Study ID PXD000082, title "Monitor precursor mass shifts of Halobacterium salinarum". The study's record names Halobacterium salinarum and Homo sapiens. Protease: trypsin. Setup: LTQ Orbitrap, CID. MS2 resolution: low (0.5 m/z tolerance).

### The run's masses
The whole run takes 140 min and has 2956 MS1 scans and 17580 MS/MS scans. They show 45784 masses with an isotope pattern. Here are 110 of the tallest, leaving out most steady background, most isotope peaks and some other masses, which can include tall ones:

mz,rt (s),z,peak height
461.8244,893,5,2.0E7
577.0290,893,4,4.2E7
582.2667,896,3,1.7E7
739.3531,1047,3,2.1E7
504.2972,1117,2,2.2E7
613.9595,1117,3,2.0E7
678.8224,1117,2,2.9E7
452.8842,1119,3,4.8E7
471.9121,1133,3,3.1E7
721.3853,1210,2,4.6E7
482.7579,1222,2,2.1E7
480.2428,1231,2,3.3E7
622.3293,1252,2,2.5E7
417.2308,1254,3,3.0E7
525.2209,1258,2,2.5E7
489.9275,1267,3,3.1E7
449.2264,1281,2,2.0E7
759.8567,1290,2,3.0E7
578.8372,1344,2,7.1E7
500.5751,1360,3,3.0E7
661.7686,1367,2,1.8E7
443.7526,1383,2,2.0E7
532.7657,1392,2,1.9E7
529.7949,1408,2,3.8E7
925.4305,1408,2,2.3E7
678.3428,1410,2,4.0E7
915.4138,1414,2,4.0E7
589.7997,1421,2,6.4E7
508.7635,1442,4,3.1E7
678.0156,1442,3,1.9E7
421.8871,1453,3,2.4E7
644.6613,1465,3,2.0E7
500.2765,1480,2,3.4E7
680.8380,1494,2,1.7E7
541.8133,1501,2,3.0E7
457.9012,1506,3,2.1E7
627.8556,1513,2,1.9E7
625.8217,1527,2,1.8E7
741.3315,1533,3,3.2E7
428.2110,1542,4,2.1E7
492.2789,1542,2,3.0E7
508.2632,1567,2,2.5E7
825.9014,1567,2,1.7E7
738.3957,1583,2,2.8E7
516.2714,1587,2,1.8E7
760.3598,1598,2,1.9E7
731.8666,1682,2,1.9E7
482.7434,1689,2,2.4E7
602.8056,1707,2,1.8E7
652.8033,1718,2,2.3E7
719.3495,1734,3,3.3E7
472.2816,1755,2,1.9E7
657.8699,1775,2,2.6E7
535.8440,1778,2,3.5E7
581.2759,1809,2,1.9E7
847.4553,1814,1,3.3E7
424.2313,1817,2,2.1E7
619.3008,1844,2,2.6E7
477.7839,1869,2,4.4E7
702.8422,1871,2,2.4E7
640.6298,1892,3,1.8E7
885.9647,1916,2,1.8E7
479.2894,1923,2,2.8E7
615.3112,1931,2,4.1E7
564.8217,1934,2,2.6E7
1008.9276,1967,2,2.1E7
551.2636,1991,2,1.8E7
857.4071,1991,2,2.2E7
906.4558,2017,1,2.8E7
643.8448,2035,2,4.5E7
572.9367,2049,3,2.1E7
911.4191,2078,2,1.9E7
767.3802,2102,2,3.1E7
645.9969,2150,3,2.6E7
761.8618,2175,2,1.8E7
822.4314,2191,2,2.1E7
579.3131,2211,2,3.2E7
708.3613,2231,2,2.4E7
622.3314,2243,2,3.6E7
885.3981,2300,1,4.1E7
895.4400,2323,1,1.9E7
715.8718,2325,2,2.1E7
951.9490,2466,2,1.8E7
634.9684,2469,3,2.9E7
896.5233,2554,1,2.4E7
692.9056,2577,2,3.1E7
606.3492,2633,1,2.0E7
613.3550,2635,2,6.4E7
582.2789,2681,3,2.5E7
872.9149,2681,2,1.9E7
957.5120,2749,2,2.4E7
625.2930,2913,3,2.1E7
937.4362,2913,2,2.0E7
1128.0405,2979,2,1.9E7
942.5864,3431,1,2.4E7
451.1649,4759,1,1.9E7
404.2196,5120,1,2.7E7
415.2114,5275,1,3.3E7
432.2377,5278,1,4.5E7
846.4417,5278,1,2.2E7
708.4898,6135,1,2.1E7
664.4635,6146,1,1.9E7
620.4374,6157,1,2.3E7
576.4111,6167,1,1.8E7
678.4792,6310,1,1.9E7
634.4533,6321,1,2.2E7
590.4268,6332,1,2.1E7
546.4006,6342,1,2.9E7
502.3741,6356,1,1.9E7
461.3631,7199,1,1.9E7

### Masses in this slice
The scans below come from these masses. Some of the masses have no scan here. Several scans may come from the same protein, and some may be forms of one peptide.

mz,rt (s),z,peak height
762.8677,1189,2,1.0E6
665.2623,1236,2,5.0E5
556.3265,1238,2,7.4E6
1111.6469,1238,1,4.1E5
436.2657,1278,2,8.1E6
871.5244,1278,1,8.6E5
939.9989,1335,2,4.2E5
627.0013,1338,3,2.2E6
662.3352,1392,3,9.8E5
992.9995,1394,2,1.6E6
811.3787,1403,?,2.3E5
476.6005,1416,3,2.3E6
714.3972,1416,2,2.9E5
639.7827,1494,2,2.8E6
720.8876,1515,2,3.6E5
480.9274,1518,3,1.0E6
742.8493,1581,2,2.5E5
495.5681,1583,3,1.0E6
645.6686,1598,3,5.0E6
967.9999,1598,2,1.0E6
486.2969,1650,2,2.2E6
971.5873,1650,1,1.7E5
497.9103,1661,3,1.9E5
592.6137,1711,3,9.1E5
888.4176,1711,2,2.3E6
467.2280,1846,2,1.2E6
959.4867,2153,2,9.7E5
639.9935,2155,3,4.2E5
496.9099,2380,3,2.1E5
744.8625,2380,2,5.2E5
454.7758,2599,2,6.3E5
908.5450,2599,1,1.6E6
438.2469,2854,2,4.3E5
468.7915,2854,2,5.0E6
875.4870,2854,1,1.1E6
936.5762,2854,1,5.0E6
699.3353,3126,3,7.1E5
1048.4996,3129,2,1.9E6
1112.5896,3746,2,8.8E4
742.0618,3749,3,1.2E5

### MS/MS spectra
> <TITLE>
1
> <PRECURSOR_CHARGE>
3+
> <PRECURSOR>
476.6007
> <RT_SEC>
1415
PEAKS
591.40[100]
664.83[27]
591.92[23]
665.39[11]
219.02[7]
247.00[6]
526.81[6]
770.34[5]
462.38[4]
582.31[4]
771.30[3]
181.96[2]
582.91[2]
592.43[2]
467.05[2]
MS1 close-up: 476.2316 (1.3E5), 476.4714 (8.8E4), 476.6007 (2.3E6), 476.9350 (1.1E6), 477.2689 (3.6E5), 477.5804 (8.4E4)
Fragment annotation:
| m/z | ion |
|---|---|
| 462.38 | y8++ |
| 591.40 | y10++ +EE |
| 664.83 | y11++ +F |
| 247.00 | b2+ +VF |
| 582.31 | y10-H2O++ |
| 219.02 | a2+ |
Leading candidate: VFEEPVRPDLVK (confidence 90%)
Protein: Large ribosomal subunit protein uL4 (rpl4, Q9HPD3)

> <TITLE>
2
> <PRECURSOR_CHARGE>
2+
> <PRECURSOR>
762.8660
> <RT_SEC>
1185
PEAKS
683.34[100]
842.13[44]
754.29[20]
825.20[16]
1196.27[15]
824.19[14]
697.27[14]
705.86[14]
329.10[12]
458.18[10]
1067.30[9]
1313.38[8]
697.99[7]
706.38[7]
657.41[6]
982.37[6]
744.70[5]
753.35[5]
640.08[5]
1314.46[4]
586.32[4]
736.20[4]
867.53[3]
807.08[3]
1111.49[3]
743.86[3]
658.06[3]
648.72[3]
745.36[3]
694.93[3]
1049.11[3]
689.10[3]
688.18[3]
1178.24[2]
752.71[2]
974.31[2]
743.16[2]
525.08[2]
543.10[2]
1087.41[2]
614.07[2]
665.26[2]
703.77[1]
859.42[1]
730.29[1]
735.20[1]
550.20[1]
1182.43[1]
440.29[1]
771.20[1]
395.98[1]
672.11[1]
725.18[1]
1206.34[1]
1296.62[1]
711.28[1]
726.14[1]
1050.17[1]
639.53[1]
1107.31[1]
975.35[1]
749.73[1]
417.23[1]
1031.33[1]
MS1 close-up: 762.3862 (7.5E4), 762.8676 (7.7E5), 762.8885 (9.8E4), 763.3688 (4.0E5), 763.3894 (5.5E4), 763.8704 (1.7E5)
Fragment annotation:
| m/z | ion |
|---|---|
| 329.10 | y3+ +PGR |
| 458.18 | y4+ +E |
| 586.32 | y6+ +GA |
| 683.34 | y7+ +P |
| 867.53 | y9+ +LA |
| 982.37 | y10+ +D |
| 1111.49 | y11+ +E |
| 648.72 | y13++ +NA |
| 543.10 | b5+ |
| 658.06 | b6+ +D |
| 842.13 | b8+ +LA |
| 1067.30 | b11+ +PGA |
| 1196.27 | b12+ +E |
| 736.20 | y8-H2O+ |
| 525.08 | b5-H2O+ |
| 640.08 | b6-H2O+ |
| 753.35 | b7-H2O+ |
| 824.19 | b8-H2O+ |
| 825.20 | b8-NH3+ |
Leading candidate: EVNAEDLAPGAEPGR (confidence 99%)
Protein: Large ribosomal subunit protein uL4 (rpl4, Q9HPD3)

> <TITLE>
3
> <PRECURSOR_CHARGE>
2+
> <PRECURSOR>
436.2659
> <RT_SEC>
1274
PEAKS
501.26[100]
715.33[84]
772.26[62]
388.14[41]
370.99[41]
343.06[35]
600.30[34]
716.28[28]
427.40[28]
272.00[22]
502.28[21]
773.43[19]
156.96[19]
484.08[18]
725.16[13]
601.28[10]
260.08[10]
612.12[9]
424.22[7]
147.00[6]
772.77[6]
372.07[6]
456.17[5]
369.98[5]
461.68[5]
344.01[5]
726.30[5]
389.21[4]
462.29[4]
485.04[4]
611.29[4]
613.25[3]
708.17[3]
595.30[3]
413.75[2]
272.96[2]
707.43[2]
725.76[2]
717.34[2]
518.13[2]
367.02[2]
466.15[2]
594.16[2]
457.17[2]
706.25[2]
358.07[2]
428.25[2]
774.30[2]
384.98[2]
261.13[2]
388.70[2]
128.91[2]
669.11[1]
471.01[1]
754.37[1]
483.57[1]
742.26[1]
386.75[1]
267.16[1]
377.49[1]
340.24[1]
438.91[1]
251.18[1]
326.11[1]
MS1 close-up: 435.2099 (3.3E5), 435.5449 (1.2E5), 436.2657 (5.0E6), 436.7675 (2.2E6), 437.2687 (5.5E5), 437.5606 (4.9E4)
Fragment annotation:
| m/z | ion |
|---|---|
| 147.00 | y1+ +K |
| 260.08 | y2+ +L |
| 388.14 | y3+ +Q |
| 501.26 | y4+ +I |
| 600.30 | y5+ +V |
| 715.33 | y6+ +D |
| 772.26 | y7+ +G |
| 156.96 | b2+ +VG |
| 272.00 | b3+ +D |
| 370.99 | b4+ +V |
| 484.08 | b5+ +I |
| 612.12 | b6+ +Q |
| 725.16 | b7+ +L |
| 466.15 | b5-H2O+ |
| 595.30 | b6-NH3+ |
| 707.43 | b7-H2O+ |
| 456.17 | a5+ |
| 427.40 | p-H2O++ |
| 372.07 | b4+ isotope |
| 485.04 | b5+ isotope |
| 502.28 | y4+ isotope |
| 601.28 | y5+ isotope |
| 613.25 | b6+ isotope |
| 716.28 | y6+ isotope |
Leading candidate: VGDVIQLK (confidence 99%)
Protein: Small ribosomal subunit protein eS28 (rps28e, P57710)

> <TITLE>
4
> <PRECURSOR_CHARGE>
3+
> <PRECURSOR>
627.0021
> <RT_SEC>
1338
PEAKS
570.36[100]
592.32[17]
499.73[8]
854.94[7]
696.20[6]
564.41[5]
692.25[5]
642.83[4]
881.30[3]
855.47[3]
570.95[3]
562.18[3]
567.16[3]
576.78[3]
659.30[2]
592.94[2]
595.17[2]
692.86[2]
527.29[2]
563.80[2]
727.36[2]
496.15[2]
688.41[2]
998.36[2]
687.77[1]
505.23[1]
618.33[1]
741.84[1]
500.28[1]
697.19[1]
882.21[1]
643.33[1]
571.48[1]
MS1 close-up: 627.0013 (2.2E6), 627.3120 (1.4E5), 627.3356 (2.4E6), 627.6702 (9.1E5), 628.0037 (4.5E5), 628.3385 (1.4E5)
Fragment annotation:
| m/z | ion |
|---|---|
| 562.18 | y6+ |
| 499.73 | y10++ |
| 563.80 | y11++ +K |
| 592.32 | y12++ +G |
| 642.83 | y13++ +T |
| 692.25 | y14++ +V |
| 854.94 | y17++ +PEV |
| 570.36 | y17+++ |
| 595.17 | b6+ |
| 696.20 | b7+ +T |
| 881.30 | b9+ +GK |
| 659.30 | b13++ |
| 697.19 | b7+ isotope |
| 882.21 | b9+ isotope |
Leading candidate: AVPEVVTGKPPEIGGTDGR (confidence 99%)
Protein: Glutamate dehydrogenase A2 (gdhA2, Q9HQE1)

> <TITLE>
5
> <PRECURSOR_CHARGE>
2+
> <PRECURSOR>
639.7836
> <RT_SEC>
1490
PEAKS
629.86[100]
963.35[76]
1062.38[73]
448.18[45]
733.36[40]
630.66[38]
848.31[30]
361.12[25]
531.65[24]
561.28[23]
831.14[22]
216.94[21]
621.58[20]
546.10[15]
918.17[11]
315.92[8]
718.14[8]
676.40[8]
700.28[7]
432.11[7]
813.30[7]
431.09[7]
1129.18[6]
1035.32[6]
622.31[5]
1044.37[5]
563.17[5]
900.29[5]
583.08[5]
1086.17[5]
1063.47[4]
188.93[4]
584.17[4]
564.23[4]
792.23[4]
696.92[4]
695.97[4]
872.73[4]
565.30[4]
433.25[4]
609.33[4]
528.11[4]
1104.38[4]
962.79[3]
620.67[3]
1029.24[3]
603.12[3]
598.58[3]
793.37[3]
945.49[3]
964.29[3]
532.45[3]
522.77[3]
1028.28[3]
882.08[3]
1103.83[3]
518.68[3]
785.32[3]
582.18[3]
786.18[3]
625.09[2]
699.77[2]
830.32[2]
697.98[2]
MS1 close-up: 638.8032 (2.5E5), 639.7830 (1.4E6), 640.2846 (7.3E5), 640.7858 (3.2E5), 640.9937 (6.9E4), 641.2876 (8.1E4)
Fragment annotation:
| m/z | ion |
|---|---|
| 361.12 | y2+ +WR |
| 448.18 | y3+ +S |
| 561.28 | y4+ +L |
| 676.40 | y5+ +D |
| 733.36 | y6+ +G |
| 848.31 | y7+ +D |
| 963.35 | y8+ +D |
| 1062.38 | y9+ +V |
| 531.65 | y9++ |
| 216.94 | b2+ +SE |
| 315.92 | b3+ +V |
| 546.10 | b5+ +DD |
| 603.12 | b6+ +G |
| 718.14 | b7+ +D |
| 831.14 | b8+ +L |
| 918.17 | b9+ +S |
| 1104.38 | b10+ +W |
| 830.32 | y7-H2O+ |
| 1044.37 | y9-H2O+ |
| 528.11 | b5-H2O+ |
| 813.30 | b8-H2O+ |
| 900.29 | b9-H2O+ |
| 188.93 | a2+ |
| 964.29 | y8+ isotope |
| 1063.47 | y9+ isotope |
Leading candidate: SEVDDGDLSWR (confidence 99%)
Protein: Glutamate dehydrogenase B (gdhB, P0DMG4)

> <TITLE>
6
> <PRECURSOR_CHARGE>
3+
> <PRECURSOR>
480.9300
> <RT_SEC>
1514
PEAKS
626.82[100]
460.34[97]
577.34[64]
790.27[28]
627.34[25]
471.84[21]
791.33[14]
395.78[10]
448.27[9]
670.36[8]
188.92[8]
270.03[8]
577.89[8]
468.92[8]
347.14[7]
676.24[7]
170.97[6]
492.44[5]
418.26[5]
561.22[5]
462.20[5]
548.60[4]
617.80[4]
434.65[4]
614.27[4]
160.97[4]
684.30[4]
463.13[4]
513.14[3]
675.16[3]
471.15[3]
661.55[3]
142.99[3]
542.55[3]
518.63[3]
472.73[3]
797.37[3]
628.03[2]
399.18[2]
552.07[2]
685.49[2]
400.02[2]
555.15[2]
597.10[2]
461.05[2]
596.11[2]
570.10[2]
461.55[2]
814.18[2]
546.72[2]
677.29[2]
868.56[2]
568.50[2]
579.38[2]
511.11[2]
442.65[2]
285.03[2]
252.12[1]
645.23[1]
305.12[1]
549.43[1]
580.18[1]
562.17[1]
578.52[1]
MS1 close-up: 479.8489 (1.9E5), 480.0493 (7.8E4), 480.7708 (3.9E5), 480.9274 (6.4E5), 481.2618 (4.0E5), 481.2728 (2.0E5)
Fragment annotation:
| m/z | ion |
|---|---|
| 684.30 | y6+ |
| 797.37 | y7+ +I |
| 399.18 | y7++ |
| 492.44 | y9++ +DA |
| 577.34 | y11++ +GI |
| 626.82 | y12++ +V |
| 670.36 | y13++ +S |
| 188.92 | b2+ +TS |
| 270.03 | b3-H2O+ |
Leading candidate: TSVGIDAIEIHTGK (confidence 99%)
Protein: 3-hydroxy-3-methylglutaryl-coenzyme A synthase (mvaB, Q9HPJ0)

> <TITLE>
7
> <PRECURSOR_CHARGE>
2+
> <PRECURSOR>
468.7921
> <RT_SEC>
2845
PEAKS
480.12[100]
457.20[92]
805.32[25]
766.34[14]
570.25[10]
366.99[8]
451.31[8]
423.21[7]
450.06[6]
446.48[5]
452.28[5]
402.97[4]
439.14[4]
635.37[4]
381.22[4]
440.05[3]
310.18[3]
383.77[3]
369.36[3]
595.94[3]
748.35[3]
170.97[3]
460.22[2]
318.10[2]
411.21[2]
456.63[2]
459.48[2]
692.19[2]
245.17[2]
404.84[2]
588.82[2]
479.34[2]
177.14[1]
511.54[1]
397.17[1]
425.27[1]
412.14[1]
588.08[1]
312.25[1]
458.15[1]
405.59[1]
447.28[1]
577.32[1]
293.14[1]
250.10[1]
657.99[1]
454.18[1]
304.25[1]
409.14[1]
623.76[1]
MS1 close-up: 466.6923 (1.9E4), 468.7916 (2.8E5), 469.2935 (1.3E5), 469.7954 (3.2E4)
Fragment annotation:
| m/z | ion |
|---|---|
| 457.20 | y4+ |
| 570.25 | y5+ +I |
| 766.34 | y7+ +PV |
| 170.97 | b2+ +AV |
| 366.99 | b4+ +PV |
| 480.12 | b5+ +I |
| 805.32 | b8+ +PDI |
| 439.14 | y4-H2O+ |
| 748.35 | y7-H2O+ |
| 458.15 | y4+ isotope |
Leading candidate: AVPVIPDIL (confidence 99%)
Protein: Glutamate dehydrogenase B (gdhB, P0DMG4)

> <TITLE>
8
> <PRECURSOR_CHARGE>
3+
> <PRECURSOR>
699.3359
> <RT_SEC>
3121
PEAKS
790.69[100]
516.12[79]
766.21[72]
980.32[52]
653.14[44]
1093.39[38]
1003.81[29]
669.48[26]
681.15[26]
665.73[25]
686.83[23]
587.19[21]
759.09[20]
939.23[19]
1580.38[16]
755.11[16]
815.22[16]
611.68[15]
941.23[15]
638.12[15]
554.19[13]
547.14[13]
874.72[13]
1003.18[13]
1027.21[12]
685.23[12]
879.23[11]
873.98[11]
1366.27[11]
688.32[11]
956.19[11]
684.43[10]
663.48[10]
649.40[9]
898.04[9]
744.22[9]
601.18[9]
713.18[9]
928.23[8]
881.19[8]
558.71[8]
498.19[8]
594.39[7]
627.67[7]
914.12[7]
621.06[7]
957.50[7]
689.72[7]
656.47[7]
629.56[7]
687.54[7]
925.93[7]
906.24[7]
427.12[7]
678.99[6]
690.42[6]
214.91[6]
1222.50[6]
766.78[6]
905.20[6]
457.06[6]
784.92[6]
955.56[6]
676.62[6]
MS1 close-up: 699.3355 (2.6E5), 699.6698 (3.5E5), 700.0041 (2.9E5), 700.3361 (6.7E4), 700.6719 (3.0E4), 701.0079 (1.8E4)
Fragment annotation:
| m/z | ion |
|---|---|
| 516.12 | y5+ |
| 587.19 | y6+ +A |
| 759.09 | y8+ +GD |
| 873.98 | y9+ +D |
| 1003.18 | y10+ +E |
| 214.91 | b2+ +DV |
| 554.19 | b5+ +PLE |
| 653.14 | b6+ +V |
| 766.21 | b7+ +I |
| 881.19 | b8+ +D |
| 980.32 | b9+ +V |
| 1093.39 | b10+ +I |
| 547.14 | b10++ |
| 1222.50 | b11+ +E |
| 611.68 | b11++ |
| 669.48 | b12++ +D |
| 755.11 | b14++ +GD |
| 1580.38 | b15+ +A |
| 790.69 | b15++ |
| 874.72 | b17++ +PA |
| 939.23 | b18++ +E |
| 1003.81 | b19++ +E |
Leading candidate: DVPLEVIDVIEDGDAPAEEA (confidence 99%)
Protein: UPF0212 protein VNG_0879C (VNG_0879C, Q9HR37)

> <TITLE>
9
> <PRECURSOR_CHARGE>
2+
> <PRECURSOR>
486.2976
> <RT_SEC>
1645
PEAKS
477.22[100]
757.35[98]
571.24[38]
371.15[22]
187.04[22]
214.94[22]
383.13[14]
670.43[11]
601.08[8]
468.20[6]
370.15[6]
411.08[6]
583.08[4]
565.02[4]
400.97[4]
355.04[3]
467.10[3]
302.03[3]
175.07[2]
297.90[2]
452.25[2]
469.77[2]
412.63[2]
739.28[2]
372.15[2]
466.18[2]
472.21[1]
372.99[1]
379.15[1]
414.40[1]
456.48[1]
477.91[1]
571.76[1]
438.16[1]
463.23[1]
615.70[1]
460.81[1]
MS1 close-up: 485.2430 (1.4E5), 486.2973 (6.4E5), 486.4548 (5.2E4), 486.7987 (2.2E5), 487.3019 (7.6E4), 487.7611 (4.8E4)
Fragment annotation:
| m/z | ion |
|---|---|
| 175.07 | y1+ +R |
| 371.15 | y3+ +PV |
| 571.24 | y5+ +SL |
| 670.43 | y6+ +V |
| 757.35 | y7+ +S |
| 214.94 | b2+ +TL |
| 302.03 | b3+ +S |
| 400.97 | b4+ +V |
| 601.08 | b6+ +SL |
| 467.10 | y4-NH3+ |
| 370.15 | y7-H2O++ |
| 383.13 | b4-H2O+ |
| 583.08 | b6-H2O+ |
| 187.04 | a2+ |
| 477.22 | p-H2O++ |
| 372.15 | y3+ isotope |
Leading candidate: TLSVSLPVR (confidence 99%)
Protein: Glutamate dehydrogenase A2 (gdhA2, Q9HQE1)

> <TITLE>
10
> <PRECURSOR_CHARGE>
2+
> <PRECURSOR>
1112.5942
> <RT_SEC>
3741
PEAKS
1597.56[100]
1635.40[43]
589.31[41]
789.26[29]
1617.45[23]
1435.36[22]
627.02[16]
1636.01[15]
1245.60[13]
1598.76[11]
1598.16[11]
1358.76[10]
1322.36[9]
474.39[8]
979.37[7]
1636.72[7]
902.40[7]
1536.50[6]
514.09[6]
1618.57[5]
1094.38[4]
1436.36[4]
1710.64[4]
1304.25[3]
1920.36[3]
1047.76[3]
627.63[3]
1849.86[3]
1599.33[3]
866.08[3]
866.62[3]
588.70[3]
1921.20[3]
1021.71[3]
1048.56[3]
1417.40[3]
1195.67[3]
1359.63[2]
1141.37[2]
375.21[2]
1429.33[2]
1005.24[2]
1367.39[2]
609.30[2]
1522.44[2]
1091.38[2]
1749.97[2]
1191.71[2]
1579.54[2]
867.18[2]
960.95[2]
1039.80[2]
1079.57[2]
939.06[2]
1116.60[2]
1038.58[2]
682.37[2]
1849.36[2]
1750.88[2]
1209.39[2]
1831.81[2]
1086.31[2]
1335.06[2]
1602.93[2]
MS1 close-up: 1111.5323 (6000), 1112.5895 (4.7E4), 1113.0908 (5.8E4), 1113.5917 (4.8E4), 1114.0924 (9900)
Fragment annotation:
| m/z | ion |
|---|---|
| 375.21 | y3+ +AER |
| 474.39 | y4+ +V |
| 589.31 | y5+ +D |
| 789.26 | y7+ +TV |
| 902.40 | y8+ +I |
| 1245.60 | y11+ +EDV |
| 1358.76 | y12+ +I |
| 1597.56 | y15+ +PAA |
| 1710.64 | y16+ +I |
| 514.09 | b5+ |
| 627.02 | b6+ +I |
| 979.37 | b10+ |
| 1322.36 | b13+ +EDV |
| 1435.36 | b14+ +I |
| 1536.50 | b15+ +T |
| 1635.40 | b16+ +V |
| 1849.86 | b18+ +DV |
| 1579.54 | y15-H2O+ |
| 609.30 | b6-H2O+ |
| 1831.81 | b18-H2O+ |
| 1359.63 | y12+ isotope |
| 1436.36 | b14+ isotope |
Leading candidate: DVDALIPAAIEDVITVDVAER (confidence 99%)
Protein: Glutamate dehydrogenase A2 (gdhA2, Q9HQE1)

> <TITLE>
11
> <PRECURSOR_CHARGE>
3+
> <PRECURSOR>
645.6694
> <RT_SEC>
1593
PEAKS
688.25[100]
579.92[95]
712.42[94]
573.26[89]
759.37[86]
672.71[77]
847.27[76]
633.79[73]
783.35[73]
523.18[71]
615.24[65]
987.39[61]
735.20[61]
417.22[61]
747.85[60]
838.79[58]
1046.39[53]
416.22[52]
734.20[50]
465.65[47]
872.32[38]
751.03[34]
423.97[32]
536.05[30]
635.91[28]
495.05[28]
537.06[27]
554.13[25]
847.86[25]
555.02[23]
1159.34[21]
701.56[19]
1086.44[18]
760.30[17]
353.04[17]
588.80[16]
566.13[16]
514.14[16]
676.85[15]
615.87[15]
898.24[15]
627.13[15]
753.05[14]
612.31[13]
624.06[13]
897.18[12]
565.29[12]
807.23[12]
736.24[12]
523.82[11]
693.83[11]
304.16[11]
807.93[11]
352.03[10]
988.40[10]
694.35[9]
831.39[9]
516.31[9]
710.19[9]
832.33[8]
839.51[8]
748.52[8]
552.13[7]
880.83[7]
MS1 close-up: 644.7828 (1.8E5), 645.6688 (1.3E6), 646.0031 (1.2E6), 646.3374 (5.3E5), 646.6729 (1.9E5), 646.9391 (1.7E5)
Fragment annotation:
| m/z | ion |
|---|---|
| 304.16 | y2+ +ER |
| 417.22 | y3+ +I |
| 516.31 | y4+ +V |
| 573.26 | y5+ +G |
| 688.25 | y6+ +D |
| 759.37 | y7+ +A |
| 872.32 | y8+ +I |
| 987.39 | y9+ +D |
| 1086.44 | y10+ +V |
| 612.31 | y11++ +H |
| 676.85 | y12++ +E |
| 712.42 | y13++ +A |
| 747.85 | y14++ +A |
| 783.35 | y15++ +A |
| 847.27 | y16++ +Q |
| 588.80 | b11++ |
| 710.19 | b14++ +ADG |
| 880.83 | b17++ +VIE |
| 694.35 | b7-H2O+ |
| 831.39 | b8-H2O+ |
| 579.92 | b11-H2O++ |
| 565.29 | b6-H2O+ or y16+++ |
| 760.30 | y7+ isotope |
| 988.40 | y9+ isotope |
Leading candidate: QLQAAAEHVDIADGVIER (confidence 99%)
Protein: Glutamate dehydrogenase B (gdhB, P0DMG4)

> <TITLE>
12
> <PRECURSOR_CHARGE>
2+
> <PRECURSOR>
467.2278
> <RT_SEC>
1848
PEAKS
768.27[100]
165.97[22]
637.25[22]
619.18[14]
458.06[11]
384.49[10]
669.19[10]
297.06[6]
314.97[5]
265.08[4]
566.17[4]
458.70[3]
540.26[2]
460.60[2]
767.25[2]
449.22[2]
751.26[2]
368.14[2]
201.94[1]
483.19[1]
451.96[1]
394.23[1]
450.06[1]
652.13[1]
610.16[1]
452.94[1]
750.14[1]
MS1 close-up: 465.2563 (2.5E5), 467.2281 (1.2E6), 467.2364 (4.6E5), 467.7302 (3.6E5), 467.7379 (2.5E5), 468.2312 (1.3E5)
Fragment annotation: -
Leading candidate: unassigned

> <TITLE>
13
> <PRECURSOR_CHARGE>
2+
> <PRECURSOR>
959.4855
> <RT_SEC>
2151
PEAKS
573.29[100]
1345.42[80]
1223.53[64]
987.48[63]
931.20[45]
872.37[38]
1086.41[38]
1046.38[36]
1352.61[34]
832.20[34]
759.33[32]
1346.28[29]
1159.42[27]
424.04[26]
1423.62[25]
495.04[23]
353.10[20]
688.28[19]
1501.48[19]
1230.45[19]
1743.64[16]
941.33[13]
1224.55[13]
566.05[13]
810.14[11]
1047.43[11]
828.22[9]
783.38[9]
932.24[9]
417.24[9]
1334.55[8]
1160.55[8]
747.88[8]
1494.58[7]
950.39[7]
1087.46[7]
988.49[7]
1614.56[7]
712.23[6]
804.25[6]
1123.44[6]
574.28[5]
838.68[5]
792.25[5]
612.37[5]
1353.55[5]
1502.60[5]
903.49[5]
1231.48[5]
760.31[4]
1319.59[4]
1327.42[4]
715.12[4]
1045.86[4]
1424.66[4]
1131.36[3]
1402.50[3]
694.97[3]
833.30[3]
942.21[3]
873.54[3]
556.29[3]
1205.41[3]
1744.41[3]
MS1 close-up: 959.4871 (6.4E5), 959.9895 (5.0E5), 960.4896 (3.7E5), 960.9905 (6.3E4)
Against scan 11, the neutral mass is about 17.03 Da lighter. Recurring here: scan 11's y7+, y8+, y9+, y10+, y11++, y13++, y14++ and y15++.
Fragment annotation:
| m/z | ion |
|---|---|
| 417.24 | y3+ +IER |
| 573.29 | y5+ +GV |
| 688.28 | y6+ +D |
| 759.33 | y7+ +A |
| 872.37 | y8+ +I |
| 987.48 | y9+ +D |
| 1086.41 | y10+ +V |
| 1223.53 | y11+ +H |
| 612.37 | y11++ |
| 1352.61 | y12+ +E |
| 1423.62 | y13+ +A |
| 712.23 | y13++ |
| 1494.58 | y14+ +A |
| 747.88 | y14++ |
| 783.38 | y15++ +A |
| 353.10 | b3+ +[-17.0265]-QLQ |
| 424.04 | b4+ +A |
| 495.04 | b5+ +A |
| 566.05 | b6+ +A |
| 832.20 | b8+ +EH |
| 931.20 | b9+ +V |
| 1046.38 | b10+ +D |
| 1159.42 | b11+ +I |
| 1230.45 | b12+ +A |
| 1345.42 | b13+ +D |
| 1402.50 | b14+ +G |
| 1501.48 | b15+ +V |
| 1614.56 | b16+ +I |
| 1743.64 | b17+ +E |
| 556.29 | y5-NH3+ |
| 1205.41 | y11-H2O+ |
| 1334.55 | y12-H2O+ |
| 1327.42 | b13-H2O+ |
| 804.25 | a8+ |
| 1131.36 | a11+ |
| 950.39 | p-H2O++ |
| 574.28 | y5+ isotope |
| 760.31 | y7+ isotope |
| 833.30 | b8+ isotope |
| 873.54 | y8+ isotope |
| 932.24 | b9+ isotope |
| 988.49 | y9+ isotope |
| 1047.43 | b10+ isotope |
| 1087.46 | y10+ isotope |
| 1160.55 | b11+ isotope |
| 1224.55 | y11+ isotope |
| 1231.48 | b12+ isotope |
| 1346.28 | b13+ isotope |
| 1353.55 | y12+ isotope |
| 1424.66 | y13+ isotope |
| 1502.60 | b15+ isotope |
Leading candidate: [-17.0265]-QLQAAAEHVDIADGVIER (confidence 99%)
Protein: Glutamate dehydrogenase B (gdhB, P0DMG4)

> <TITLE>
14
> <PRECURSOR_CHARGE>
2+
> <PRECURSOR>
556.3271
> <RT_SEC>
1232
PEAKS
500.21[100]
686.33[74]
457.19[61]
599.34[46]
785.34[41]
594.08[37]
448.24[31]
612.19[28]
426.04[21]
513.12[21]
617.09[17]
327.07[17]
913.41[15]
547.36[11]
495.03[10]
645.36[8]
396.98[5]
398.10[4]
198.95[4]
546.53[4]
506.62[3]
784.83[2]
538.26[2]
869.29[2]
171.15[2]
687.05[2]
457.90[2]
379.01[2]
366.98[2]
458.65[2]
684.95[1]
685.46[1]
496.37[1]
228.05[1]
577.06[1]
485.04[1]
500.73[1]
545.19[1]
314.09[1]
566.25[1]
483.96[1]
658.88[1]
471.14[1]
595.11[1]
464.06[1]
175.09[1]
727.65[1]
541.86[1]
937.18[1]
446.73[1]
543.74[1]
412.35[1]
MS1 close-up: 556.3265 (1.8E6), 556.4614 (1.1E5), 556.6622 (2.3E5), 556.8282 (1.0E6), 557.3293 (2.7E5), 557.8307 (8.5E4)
Fragment annotation:
| m/z | ion |
|---|---|
| 500.21 | y4+ |
| 599.34 | y5+ +V |
| 686.33 | y6+ +S |
| 785.34 | y7+ +V |
| 913.41 | y8+ +Q |
| 457.19 | y8++ |
| 506.62 | y9++ +V |
| 198.95 | b2+ +VV |
| 327.07 | b3+ +Q |
| 426.04 | b4+ +V |
| 513.12 | b5+ +S |
| 612.19 | b6+ +V |
| 448.24 | y8-H2O++ |
| 495.03 | b5-H2O+ |
| 171.15 | a2+ |
| 547.36 | p-H2O++ |
Leading candidate: VVQVSVPVER (confidence 99%)
Protein: Glutamate dehydrogenase B (gdhB, P0DMG4)

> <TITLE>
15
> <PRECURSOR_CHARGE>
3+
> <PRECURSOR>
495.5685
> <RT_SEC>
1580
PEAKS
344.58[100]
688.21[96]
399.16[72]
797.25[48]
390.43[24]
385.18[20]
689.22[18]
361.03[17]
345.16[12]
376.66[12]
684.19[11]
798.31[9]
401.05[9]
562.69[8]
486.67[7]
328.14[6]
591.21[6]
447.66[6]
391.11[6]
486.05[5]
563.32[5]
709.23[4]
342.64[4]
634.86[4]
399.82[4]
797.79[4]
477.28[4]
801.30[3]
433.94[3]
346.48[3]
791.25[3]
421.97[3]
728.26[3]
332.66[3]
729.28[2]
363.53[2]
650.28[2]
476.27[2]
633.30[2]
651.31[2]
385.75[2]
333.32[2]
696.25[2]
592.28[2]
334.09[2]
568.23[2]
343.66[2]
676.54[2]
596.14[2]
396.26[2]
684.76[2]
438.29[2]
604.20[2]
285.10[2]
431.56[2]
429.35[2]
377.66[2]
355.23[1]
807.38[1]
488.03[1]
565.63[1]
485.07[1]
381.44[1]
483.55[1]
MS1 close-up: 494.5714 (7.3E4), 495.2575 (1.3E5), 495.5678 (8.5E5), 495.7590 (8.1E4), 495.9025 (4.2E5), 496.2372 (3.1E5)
Fragment annotation:
| m/z | ion |
|---|---|
| 361.03 | y2+ +WR |
| 476.27 | y3+ +D |
| 591.21 | y4+ +D |
| 688.21 | y5+ +P |
| 344.58 | y5++ |
| 801.30 | y6+ +L |
| 401.05 | y6++ |
| 684.19 | b6+ |
| 342.64 | b6++ |
| 797.25 | b7+ +L |
| 399.16 | b7++ |
| 447.66 | b8++ +P |
| 562.69 | b10++ +DD |
| 328.14 | a3+ |
| 390.43 | b7-H2O++ or b7-NH3++ |
| 592.28 | y4+ isotope |
| 689.22 | y5+ isotope |
Leading candidate: AFHEAQLPDDWR (confidence 99%)
Protein: Histidinol dehydrogenase (hisD, Q9HPW5)

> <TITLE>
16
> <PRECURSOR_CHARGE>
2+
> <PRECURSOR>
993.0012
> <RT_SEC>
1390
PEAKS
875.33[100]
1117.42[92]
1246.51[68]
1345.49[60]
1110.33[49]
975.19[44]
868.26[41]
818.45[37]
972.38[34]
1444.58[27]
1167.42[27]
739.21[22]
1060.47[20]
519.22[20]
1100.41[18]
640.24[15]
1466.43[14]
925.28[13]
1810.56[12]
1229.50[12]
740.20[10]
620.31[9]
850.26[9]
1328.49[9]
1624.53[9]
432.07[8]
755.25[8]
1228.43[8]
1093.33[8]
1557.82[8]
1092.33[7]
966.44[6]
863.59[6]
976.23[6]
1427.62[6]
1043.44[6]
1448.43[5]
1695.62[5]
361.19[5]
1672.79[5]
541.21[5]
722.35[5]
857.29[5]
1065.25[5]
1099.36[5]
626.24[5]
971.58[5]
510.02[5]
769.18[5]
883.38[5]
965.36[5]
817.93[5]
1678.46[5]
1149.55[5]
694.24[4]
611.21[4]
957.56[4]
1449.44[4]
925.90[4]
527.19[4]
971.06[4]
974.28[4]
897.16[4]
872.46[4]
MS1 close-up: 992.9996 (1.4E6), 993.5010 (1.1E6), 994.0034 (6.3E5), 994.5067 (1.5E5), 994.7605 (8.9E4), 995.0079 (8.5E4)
Fragment annotation:
| m/z | ion |
|---|---|
| 361.19 | y3+ +ADR |
| 432.07 | y4+ +A |
| 519.22 | y5+ +S |
| 620.31 | y6+ +T |
| 818.45 | y8+ +PT |
| 875.33 | y9+ +G |
| 1060.47 | y11+ +AN |
| 1117.42 | y12+ +G |
| 1246.51 | y13+ +E |
| 1345.49 | y14+ +V |
| 1444.58 | y15+ +V |
| 1557.82 | y16+ +I |
| 1672.79 | y17+ +D |
| 872.46 | y18++ +A |
| 541.21 | b5+ |
| 640.24 | b6+ +V |
| 739.21 | b7+ +V |
| 868.26 | b8+ +E |
| 925.28 | b9+ +G |
| 1110.33 | b11+ +AN |
| 1167.42 | b12+ +G |
| 1466.43 | b15+ +PTT |
| 1624.53 | b17+ +SA |
| 1695.62 | b18+ +A |
| 1810.56 | b19+ +D |
| 857.29 | y9-H2O+ |
| 972.38 | y10-NH3+ |
| 1043.44 | y11-NH3+ |
| 1099.36 | y12-H2O+ |
| 1100.41 | y12-NH3+ |
| 1228.43 | y13-H2O+ |
| 1229.50 | y13-NH3+ |
| 1328.49 | y14-NH3+ |
| 1427.62 | y15-NH3+ |
| 722.35 | b7-NH3+ |
| 850.26 | b8-H2O+ |
| 1092.33 | b11-H2O+ |
| 1093.33 | b11-NH3+ |
| 1149.55 | b12-H2O+ |
| 740.20 | b7+ isotope |
Leading candidate: IQADIVVEGANGPTTSAADR (confidence 99%)
Protein: Glutamate dehydrogenase B (gdhB, P0DMG4)

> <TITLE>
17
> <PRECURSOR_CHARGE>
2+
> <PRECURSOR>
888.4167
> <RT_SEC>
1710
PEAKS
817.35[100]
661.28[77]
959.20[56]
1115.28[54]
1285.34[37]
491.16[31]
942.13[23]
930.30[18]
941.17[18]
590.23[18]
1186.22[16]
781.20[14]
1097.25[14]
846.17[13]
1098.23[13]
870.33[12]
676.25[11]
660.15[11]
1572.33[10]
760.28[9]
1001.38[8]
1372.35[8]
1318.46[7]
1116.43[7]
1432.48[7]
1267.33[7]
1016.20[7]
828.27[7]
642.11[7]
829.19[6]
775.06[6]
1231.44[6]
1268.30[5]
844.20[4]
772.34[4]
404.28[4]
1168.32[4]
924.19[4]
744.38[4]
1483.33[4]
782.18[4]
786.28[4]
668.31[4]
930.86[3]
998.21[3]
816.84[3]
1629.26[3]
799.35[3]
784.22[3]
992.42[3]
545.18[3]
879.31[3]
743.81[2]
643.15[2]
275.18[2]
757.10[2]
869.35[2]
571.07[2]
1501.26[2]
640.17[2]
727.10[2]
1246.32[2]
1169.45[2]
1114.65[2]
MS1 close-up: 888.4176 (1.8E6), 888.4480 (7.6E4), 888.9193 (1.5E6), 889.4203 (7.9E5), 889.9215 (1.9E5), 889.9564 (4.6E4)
Fragment annotation:
| m/z | ion |
|---|---|
| 275.18 | y3+ +AGK |
| 404.28 | y4+ +E |
| 491.16 | y5+ +S |
| 590.23 | y6+ +V |
| 661.28 | y7+ +A |
| 760.28 | y8+ +V |
| 817.35 | y9+ +G |
| 930.30 | y10+ +I |
| 1001.38 | y11+ +A |
| 1231.44 | y13+ +DD |
| 1318.46 | y14+ +S |
| 1432.48 | y15+ +N |
| 781.20 | y16++ +E |
| 545.18 | b5+ |
| 660.15 | b6+ +D |
| 775.06 | b7+ +D |
| 846.17 | b8+ +A |
| 959.20 | b9+ +I |
| 1016.20 | b10+ +G |
| 1115.28 | b11+ +V |
| 1186.22 | b12+ +A |
| 1285.34 | b13+ +V |
| 1372.35 | b14+ +S |
| 1572.33 | b16+ +EA |
| 799.35 | y9-H2O+ |
| 642.11 | b6-H2O+ |
| 757.10 | b7-H2O+ |
| 828.27 | b8-H2O+ |
| 941.17 | b9-H2O+ |
| 942.13 | b9-NH3+ |
| 998.21 | b10-H2O+ |
| 1097.25 | b11-H2O+ |
| 1168.32 | b12-H2O+ |
| 1267.33 | b13-H2O+ |
| 1483.33 | b15-H2O+ |
| 879.31 | p-H2O++ |
Leading candidate: DVENSDDAIGVAVSEAGK (confidence 99%)
Protein: UPF0212 protein VNG_0879C (VNG_0879C, Q9HR37)

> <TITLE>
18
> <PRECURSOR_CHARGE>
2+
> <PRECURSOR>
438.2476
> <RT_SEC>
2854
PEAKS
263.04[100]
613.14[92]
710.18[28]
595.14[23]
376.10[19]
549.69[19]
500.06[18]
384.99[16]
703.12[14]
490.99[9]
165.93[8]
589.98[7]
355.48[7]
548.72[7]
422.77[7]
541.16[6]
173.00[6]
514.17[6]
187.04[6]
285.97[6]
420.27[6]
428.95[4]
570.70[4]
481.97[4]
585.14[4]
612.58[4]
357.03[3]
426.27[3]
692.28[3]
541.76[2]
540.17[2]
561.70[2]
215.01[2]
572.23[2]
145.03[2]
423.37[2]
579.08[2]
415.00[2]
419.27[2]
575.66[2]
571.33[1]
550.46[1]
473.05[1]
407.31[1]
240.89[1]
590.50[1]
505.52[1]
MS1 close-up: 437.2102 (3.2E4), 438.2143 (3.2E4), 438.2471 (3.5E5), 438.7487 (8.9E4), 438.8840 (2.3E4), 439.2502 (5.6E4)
Fragment annotation:
| m/z | ion |
|---|---|
| 165.93 | y1+ +F |
| 263.04 | y2+ +P |
| 376.10 | y3+ +L |
| 490.99 | y4+ +D |
| 589.98 | y5+ +V |
| 703.12 | y6+ +L |
| 173.00 | b2+ +TA |
| 285.97 | b3+ +L |
| 384.99 | b4+ +V |
| 500.06 | b5+ +D |
| 613.14 | b6+ +L |
| 710.18 | b7+ +P |
| 481.97 | b5-H2O+ |
| 595.14 | b6-H2O+ |
| 692.28 | b7-H2O+ |
| 357.03 | a4+ |
| 585.14 | a6+ |
Leading candidate: TALVDLPF (confidence 99%)
Protein: Glutamate dehydrogenase A2 (gdhA2, Q9HQE1)

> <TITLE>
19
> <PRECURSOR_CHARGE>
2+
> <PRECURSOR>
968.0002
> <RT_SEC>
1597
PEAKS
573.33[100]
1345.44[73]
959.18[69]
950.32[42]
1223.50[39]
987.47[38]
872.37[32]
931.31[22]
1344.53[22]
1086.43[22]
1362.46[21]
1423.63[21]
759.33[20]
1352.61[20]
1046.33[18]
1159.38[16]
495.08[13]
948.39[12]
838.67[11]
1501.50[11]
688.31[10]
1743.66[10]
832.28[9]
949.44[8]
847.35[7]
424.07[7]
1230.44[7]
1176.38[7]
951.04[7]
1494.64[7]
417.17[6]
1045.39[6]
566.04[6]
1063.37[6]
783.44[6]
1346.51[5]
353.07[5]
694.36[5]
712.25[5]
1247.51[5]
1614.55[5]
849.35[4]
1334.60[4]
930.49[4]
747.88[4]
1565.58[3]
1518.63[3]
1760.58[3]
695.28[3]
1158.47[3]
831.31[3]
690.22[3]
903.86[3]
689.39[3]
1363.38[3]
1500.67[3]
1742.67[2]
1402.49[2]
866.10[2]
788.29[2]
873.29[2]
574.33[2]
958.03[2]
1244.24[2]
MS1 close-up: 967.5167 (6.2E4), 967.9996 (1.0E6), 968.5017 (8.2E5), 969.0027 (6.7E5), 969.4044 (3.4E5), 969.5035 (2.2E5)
The same neutral mass as scan 11, at another charge and at about the same time. Recurring here: that scan's y6+, y7+, y8+, y9+, y10+, y14++, y15++ and y16++.
Fragment annotation:
| m/z | ion |
|---|---|
| 417.17 | y3+ +IER |
| 573.33 | y5+ +GV |
| 688.31 | y6+ +D |
| 759.33 | y7+ +A |
| 872.37 | y8+ +I |
| 987.47 | y9+ +D |
| 1086.43 | y10+ +V |
| 1223.50 | y11+ +H |
| 1352.61 | y12+ +E |
| 1423.63 | y13+ +A |
| 1494.64 | y14+ +A |
| 747.88 | y14++ |
| 1565.58 | y15+ +A |
| 783.44 | y15++ |
| 847.35 | y16++ +Q |
| 903.86 | y17++ +L |
| 712.25 | b7+ |
| 849.35 | b8+ +H |
| 948.39 | b9+ +V |
| 1063.37 | b10+ +D |
| 1176.38 | b11+ +I |
| 1247.51 | b12+ +A |
| 1362.46 | b13+ +D |
| 1518.63 | b15+ +GV |
| 353.07 | b3-NH3+ |
| 424.07 | b4-NH3+ |
| 495.08 | b5-NH3+ |
| 694.36 | b7-H2O+ |
| 831.31 | b8-H2O+ |
| 832.28 | b8-NH3+ |
| 930.49 | b9-H2O+ |
| 931.31 | b9-NH3+ |
| 1045.39 | b10-H2O+ |
| 1046.33 | b10-NH3+ |
| 1158.47 | b11-H2O+ |
| 1159.38 | b11-NH3+ |
| 1230.44 | b12-NH3+ |
| 1344.53 | b13-H2O+ |
| 1402.49 | b14-NH3+ |
| 1500.67 | b15-H2O+ |
| 1501.50 | b15-NH3+ |
| 1742.67 | b17-H2O+ |
| 1743.66 | b17-NH3+ |
| 959.18 | p-H2O++ |
| 574.33 | y5+ isotope |
| 689.39 | y6+ isotope |
| 873.29 | y8+ isotope |
| 949.44 | b9+ isotope |
| 1363.38 | b13+ isotope |
Leading candidate: QLQAAAEHVDIADGVIER (confidence 99%)
Protein: Glutamate dehydrogenase B (gdhB, P0DMG4)

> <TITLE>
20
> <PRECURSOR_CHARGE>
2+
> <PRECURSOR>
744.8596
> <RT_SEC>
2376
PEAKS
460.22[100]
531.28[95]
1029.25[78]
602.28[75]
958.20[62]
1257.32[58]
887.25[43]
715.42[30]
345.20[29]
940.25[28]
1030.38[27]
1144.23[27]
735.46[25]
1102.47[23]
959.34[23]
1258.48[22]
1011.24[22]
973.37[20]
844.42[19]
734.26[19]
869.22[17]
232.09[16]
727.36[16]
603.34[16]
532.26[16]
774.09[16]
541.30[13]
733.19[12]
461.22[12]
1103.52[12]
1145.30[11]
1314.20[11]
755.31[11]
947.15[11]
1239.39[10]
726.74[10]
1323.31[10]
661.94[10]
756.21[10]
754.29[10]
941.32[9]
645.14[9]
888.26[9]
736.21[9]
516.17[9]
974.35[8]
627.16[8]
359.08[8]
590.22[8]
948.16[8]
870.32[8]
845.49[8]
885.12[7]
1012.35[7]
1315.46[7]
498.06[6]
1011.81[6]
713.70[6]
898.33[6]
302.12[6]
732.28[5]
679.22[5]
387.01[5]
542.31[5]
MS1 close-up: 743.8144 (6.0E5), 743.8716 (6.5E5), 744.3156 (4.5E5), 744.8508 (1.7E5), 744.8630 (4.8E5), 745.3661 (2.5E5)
Fragment annotation:
| m/z | ion |
|---|---|
| 232.09 | y2+ +GR |
| 345.20 | y3+ +I |
| 460.22 | y4+ +D |
| 531.28 | y5+ +A |
| 602.28 | y6+ +A |
| 715.42 | y7+ +L |
| 844.42 | y8+ +E |
| 973.37 | y9+ +E |
| 1102.47 | y10+ +E |
| 387.01 | b4+ |
| 516.17 | b5+ +E |
| 645.14 | b6+ +E |
| 774.09 | b7+ +E |
| 887.25 | b8+ +L |
| 958.20 | b9+ +A |
| 1029.25 | b10+ +A |
| 1257.32 | b12+ +DI |
| 498.06 | b5-H2O+ |
| 627.16 | b6-H2O+ |
| 869.22 | b8-H2O+ |
| 940.25 | b9-H2O+ |
| 1239.39 | b12-H2O+ |
| 359.08 | a4+ |
| 461.22 | y4+ isotope |
| 532.26 | y5+ isotope |
| 603.34 | y6+ isotope |
| 845.49 | y8+ isotope |
| 870.32 | b8-H2O+ isotope |
| 888.26 | b8+ isotope |
| 941.32 | b9-H2O+ isotope |
| 959.34 | b9+ isotope |
| 974.35 | y9+ isotope |
| 1030.38 | b10+ isotope |
| 1103.52 | y10+ isotope |
| 1258.48 | b12+ isotope |
Leading candidate: GTDIEEELAADIGR (confidence 99%)
Protein: 3-hydroxy-3-methylglutaryl-coenzyme A synthase (mvaB, Q9HPJ0)

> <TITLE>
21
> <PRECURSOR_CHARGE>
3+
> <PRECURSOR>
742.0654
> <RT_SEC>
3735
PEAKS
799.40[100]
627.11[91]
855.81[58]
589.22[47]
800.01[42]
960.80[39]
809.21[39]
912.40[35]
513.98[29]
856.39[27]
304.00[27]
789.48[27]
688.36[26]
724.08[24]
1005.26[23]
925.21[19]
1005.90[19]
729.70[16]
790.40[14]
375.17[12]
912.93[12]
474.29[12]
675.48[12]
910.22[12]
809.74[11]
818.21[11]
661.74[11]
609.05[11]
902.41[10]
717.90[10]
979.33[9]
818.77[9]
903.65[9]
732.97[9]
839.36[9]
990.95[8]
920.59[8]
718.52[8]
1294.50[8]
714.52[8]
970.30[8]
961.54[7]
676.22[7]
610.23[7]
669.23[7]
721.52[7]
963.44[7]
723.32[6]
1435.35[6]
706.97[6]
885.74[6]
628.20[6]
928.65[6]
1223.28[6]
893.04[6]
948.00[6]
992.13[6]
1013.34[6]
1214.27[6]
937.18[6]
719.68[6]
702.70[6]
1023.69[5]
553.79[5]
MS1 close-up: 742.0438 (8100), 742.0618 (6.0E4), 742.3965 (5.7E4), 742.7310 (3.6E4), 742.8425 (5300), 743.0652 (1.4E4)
The same neutral mass as scan 10, at another charge and at about the same time. Shared peaks include that scan's b5+, b6+, b10+, y3+, y4+, y5+, y7+ and y8+.
Fragment annotation:
| m/z | ion |
|---|---|
| 304.00 | y2+ +ER |
| 375.17 | y3+ +A |
| 474.29 | y4+ +V |
| 589.22 | y5+ +D |
| 688.36 | y6+ +V |
| 789.48 | y7+ +T |
| 902.41 | y8+ +I |
| 799.40 | y15++ |
| 855.81 | y16++ +I |
| 912.40 | y17++ +L |
| 948.00 | y18++ +A |
| 1005.26 | y19++ +D |
| 513.98 | b5+ |
| 627.11 | b6+ +I |
| 724.08 | b7+ +P |
| 979.33 | b10+ +AAI |
| 661.74 | b13++ +EDV |
| 718.52 | b14++ +I |
| 818.21 | b16++ +TV |
| 960.80 | b19++ +DVA |
| 809.21 | b16-H2O++ |
| 628.20 | b6+ isotope |
| 790.40 | y7+ isotope |
Leading candidate: DVDALIPAAIEDVITVDVAER (confidence 99%)
Protein: Glutamate dehydrogenase A2 (gdhA2, Q9HQE1)

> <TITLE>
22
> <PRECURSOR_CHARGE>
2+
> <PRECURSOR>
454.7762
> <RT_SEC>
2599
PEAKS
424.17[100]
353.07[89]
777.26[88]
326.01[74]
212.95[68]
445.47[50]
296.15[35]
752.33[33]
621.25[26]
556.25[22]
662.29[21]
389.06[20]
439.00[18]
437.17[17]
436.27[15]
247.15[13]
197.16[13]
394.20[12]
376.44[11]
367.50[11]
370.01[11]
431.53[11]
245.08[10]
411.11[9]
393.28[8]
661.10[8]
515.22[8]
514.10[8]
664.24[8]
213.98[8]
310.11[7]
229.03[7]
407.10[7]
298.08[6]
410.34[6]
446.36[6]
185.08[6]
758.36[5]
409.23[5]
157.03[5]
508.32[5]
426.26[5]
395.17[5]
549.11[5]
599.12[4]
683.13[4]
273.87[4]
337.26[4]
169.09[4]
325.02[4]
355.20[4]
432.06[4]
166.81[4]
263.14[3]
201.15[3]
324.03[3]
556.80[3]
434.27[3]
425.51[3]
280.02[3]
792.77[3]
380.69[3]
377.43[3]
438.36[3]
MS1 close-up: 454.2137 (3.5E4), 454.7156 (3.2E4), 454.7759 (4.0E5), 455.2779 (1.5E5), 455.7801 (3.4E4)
Fragment annotation:
| m/z | ion |
|---|---|
| 245.08 | y2+ +IL |
| 556.25 | y5+ +VPD |
| 752.33 | y7+ +PV |
| 157.03 | b2+ +GV |
| 353.07 | b4+ +PV |
| 664.24 | b7+ +VPD |
| 777.26 | b8+ +I |
| 434.27 | b5-H2O+ |
| 445.47 | p-H2O++ |
Leading candidate: GVPVVPDIL (confidence 95%)
Protein: Glutamate dehydrogenase A2 (gdhA2, Q9HQE1)

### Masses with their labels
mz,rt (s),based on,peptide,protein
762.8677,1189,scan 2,EVNAEDLAPGAEPGR,rpl4
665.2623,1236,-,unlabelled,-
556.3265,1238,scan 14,VVQVSVPVER,gdhB
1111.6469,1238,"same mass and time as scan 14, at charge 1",VVQVSVPVER,gdhB
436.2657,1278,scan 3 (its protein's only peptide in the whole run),VGDVIQLK,rps28e (rests on one peptide)
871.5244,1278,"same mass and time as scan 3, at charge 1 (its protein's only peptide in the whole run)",VGDVIQLK,rps28e (rests on one peptide)
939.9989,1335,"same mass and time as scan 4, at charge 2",AVPEVVTGKPPEIGGTDGR,gdhA2
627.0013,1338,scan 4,AVPEVVTGKPPEIGGTDGR,gdhA2
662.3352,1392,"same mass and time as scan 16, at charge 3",IQADIVVEGANGPTTSAADR,gdhB
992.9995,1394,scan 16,IQADIVVEGANGPTTSAADR,gdhB
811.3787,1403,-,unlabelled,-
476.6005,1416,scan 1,VFEEPVRPDLVK,rpl4
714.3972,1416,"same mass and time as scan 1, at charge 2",VFEEPVRPDLVK,rpl4
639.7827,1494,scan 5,SEVDDGDLSWR,gdhB
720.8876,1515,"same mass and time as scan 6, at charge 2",TSVGIDAIEIHTGK,mvaB
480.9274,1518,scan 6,TSVGIDAIEIHTGK,mvaB
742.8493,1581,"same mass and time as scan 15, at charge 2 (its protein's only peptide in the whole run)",AFHEAQLPDDWR,hisD (rests on one peptide)
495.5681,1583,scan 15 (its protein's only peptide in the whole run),AFHEAQLPDDWR,hisD (rests on one peptide)
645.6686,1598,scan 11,QLQAAAEHVDIADGVIER,gdhB
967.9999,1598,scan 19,QLQAAAEHVDIADGVIER,gdhB
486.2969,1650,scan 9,TLSVSLPVR,gdhA2
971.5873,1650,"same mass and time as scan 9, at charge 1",TLSVSLPVR,gdhA2
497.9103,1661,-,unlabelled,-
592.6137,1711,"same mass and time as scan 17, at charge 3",DVENSDDAIGVAVSEAGK,VNG_0879C
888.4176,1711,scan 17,DVENSDDAIGVAVSEAGK,VNG_0879C
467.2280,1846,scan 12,unlabelled,-
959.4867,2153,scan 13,[-17.0265]-QLQAAAEHVDIADGVIER,gdhB
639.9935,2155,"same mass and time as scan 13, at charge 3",[-17.0265]-QLQAAAEHVDIADGVIER,gdhB
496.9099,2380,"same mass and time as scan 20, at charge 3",GTDIEEELAADIGR,mvaB
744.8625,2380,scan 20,GTDIEEELAADIGR,mvaB
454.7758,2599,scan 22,GVPVVPDIL,gdhA2
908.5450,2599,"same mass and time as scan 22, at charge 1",GVPVVPDIL,gdhA2
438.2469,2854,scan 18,TALVDLPF,gdhA2
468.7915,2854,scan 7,AVPVIPDIL,gdhB
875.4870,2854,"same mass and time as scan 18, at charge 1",TALVDLPF,gdhA2
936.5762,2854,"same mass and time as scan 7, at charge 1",AVPVIPDIL,gdhB
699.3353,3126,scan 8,DVPLEVIDVIEDGDAPAEEA,VNG_0879C
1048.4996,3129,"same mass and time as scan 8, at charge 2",DVPLEVIDVIEDGDAPAEEA,VNG_0879C
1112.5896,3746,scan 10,DVDALIPAAIEDVITVDVAER,gdhA2
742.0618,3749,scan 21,DVDALIPAAIEDVITVDVAER,gdhA2

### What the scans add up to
- Scans 1 and 2: 2 peptides of Large ribosomal subunit protein uL4 (rpl4, Q9HPD3). These scans cover residues 21-32 and 221-235 of its 250 residues.
- Scans 4, 9, 10, 18, 21 and 22: 5 peptides of Glutamate dehydrogenase A2 (gdhA2, Q9HQE1). These scans cover residues 37-45, 94-101, 167-185, 285-305 and 331-339 of its 416 residues.
- Scans 5, 7, 11, 13, 14, 16 and 19: 5 peptides of Glutamate dehydrogenase B (gdhB, P0DMG4). These scans cover residues 27-44, 51-60, 320-339, 345-353 and 397-407 of its 429 residues.
- Scans 6 and 20: 2 peptides of 3-hydroxy-3-methylglutaryl-coenzyme A synthase (mvaB, Q9HPJ0). These scans cover residues 2-15 and 265-278 of its 445 residues.
- Scans 8 and 17: 2 peptides of UPF0212 protein VNG_0879C (VNG_0879C, Q9HR37). These scans cover residues 16-33 and 102-121 of its 121 residues.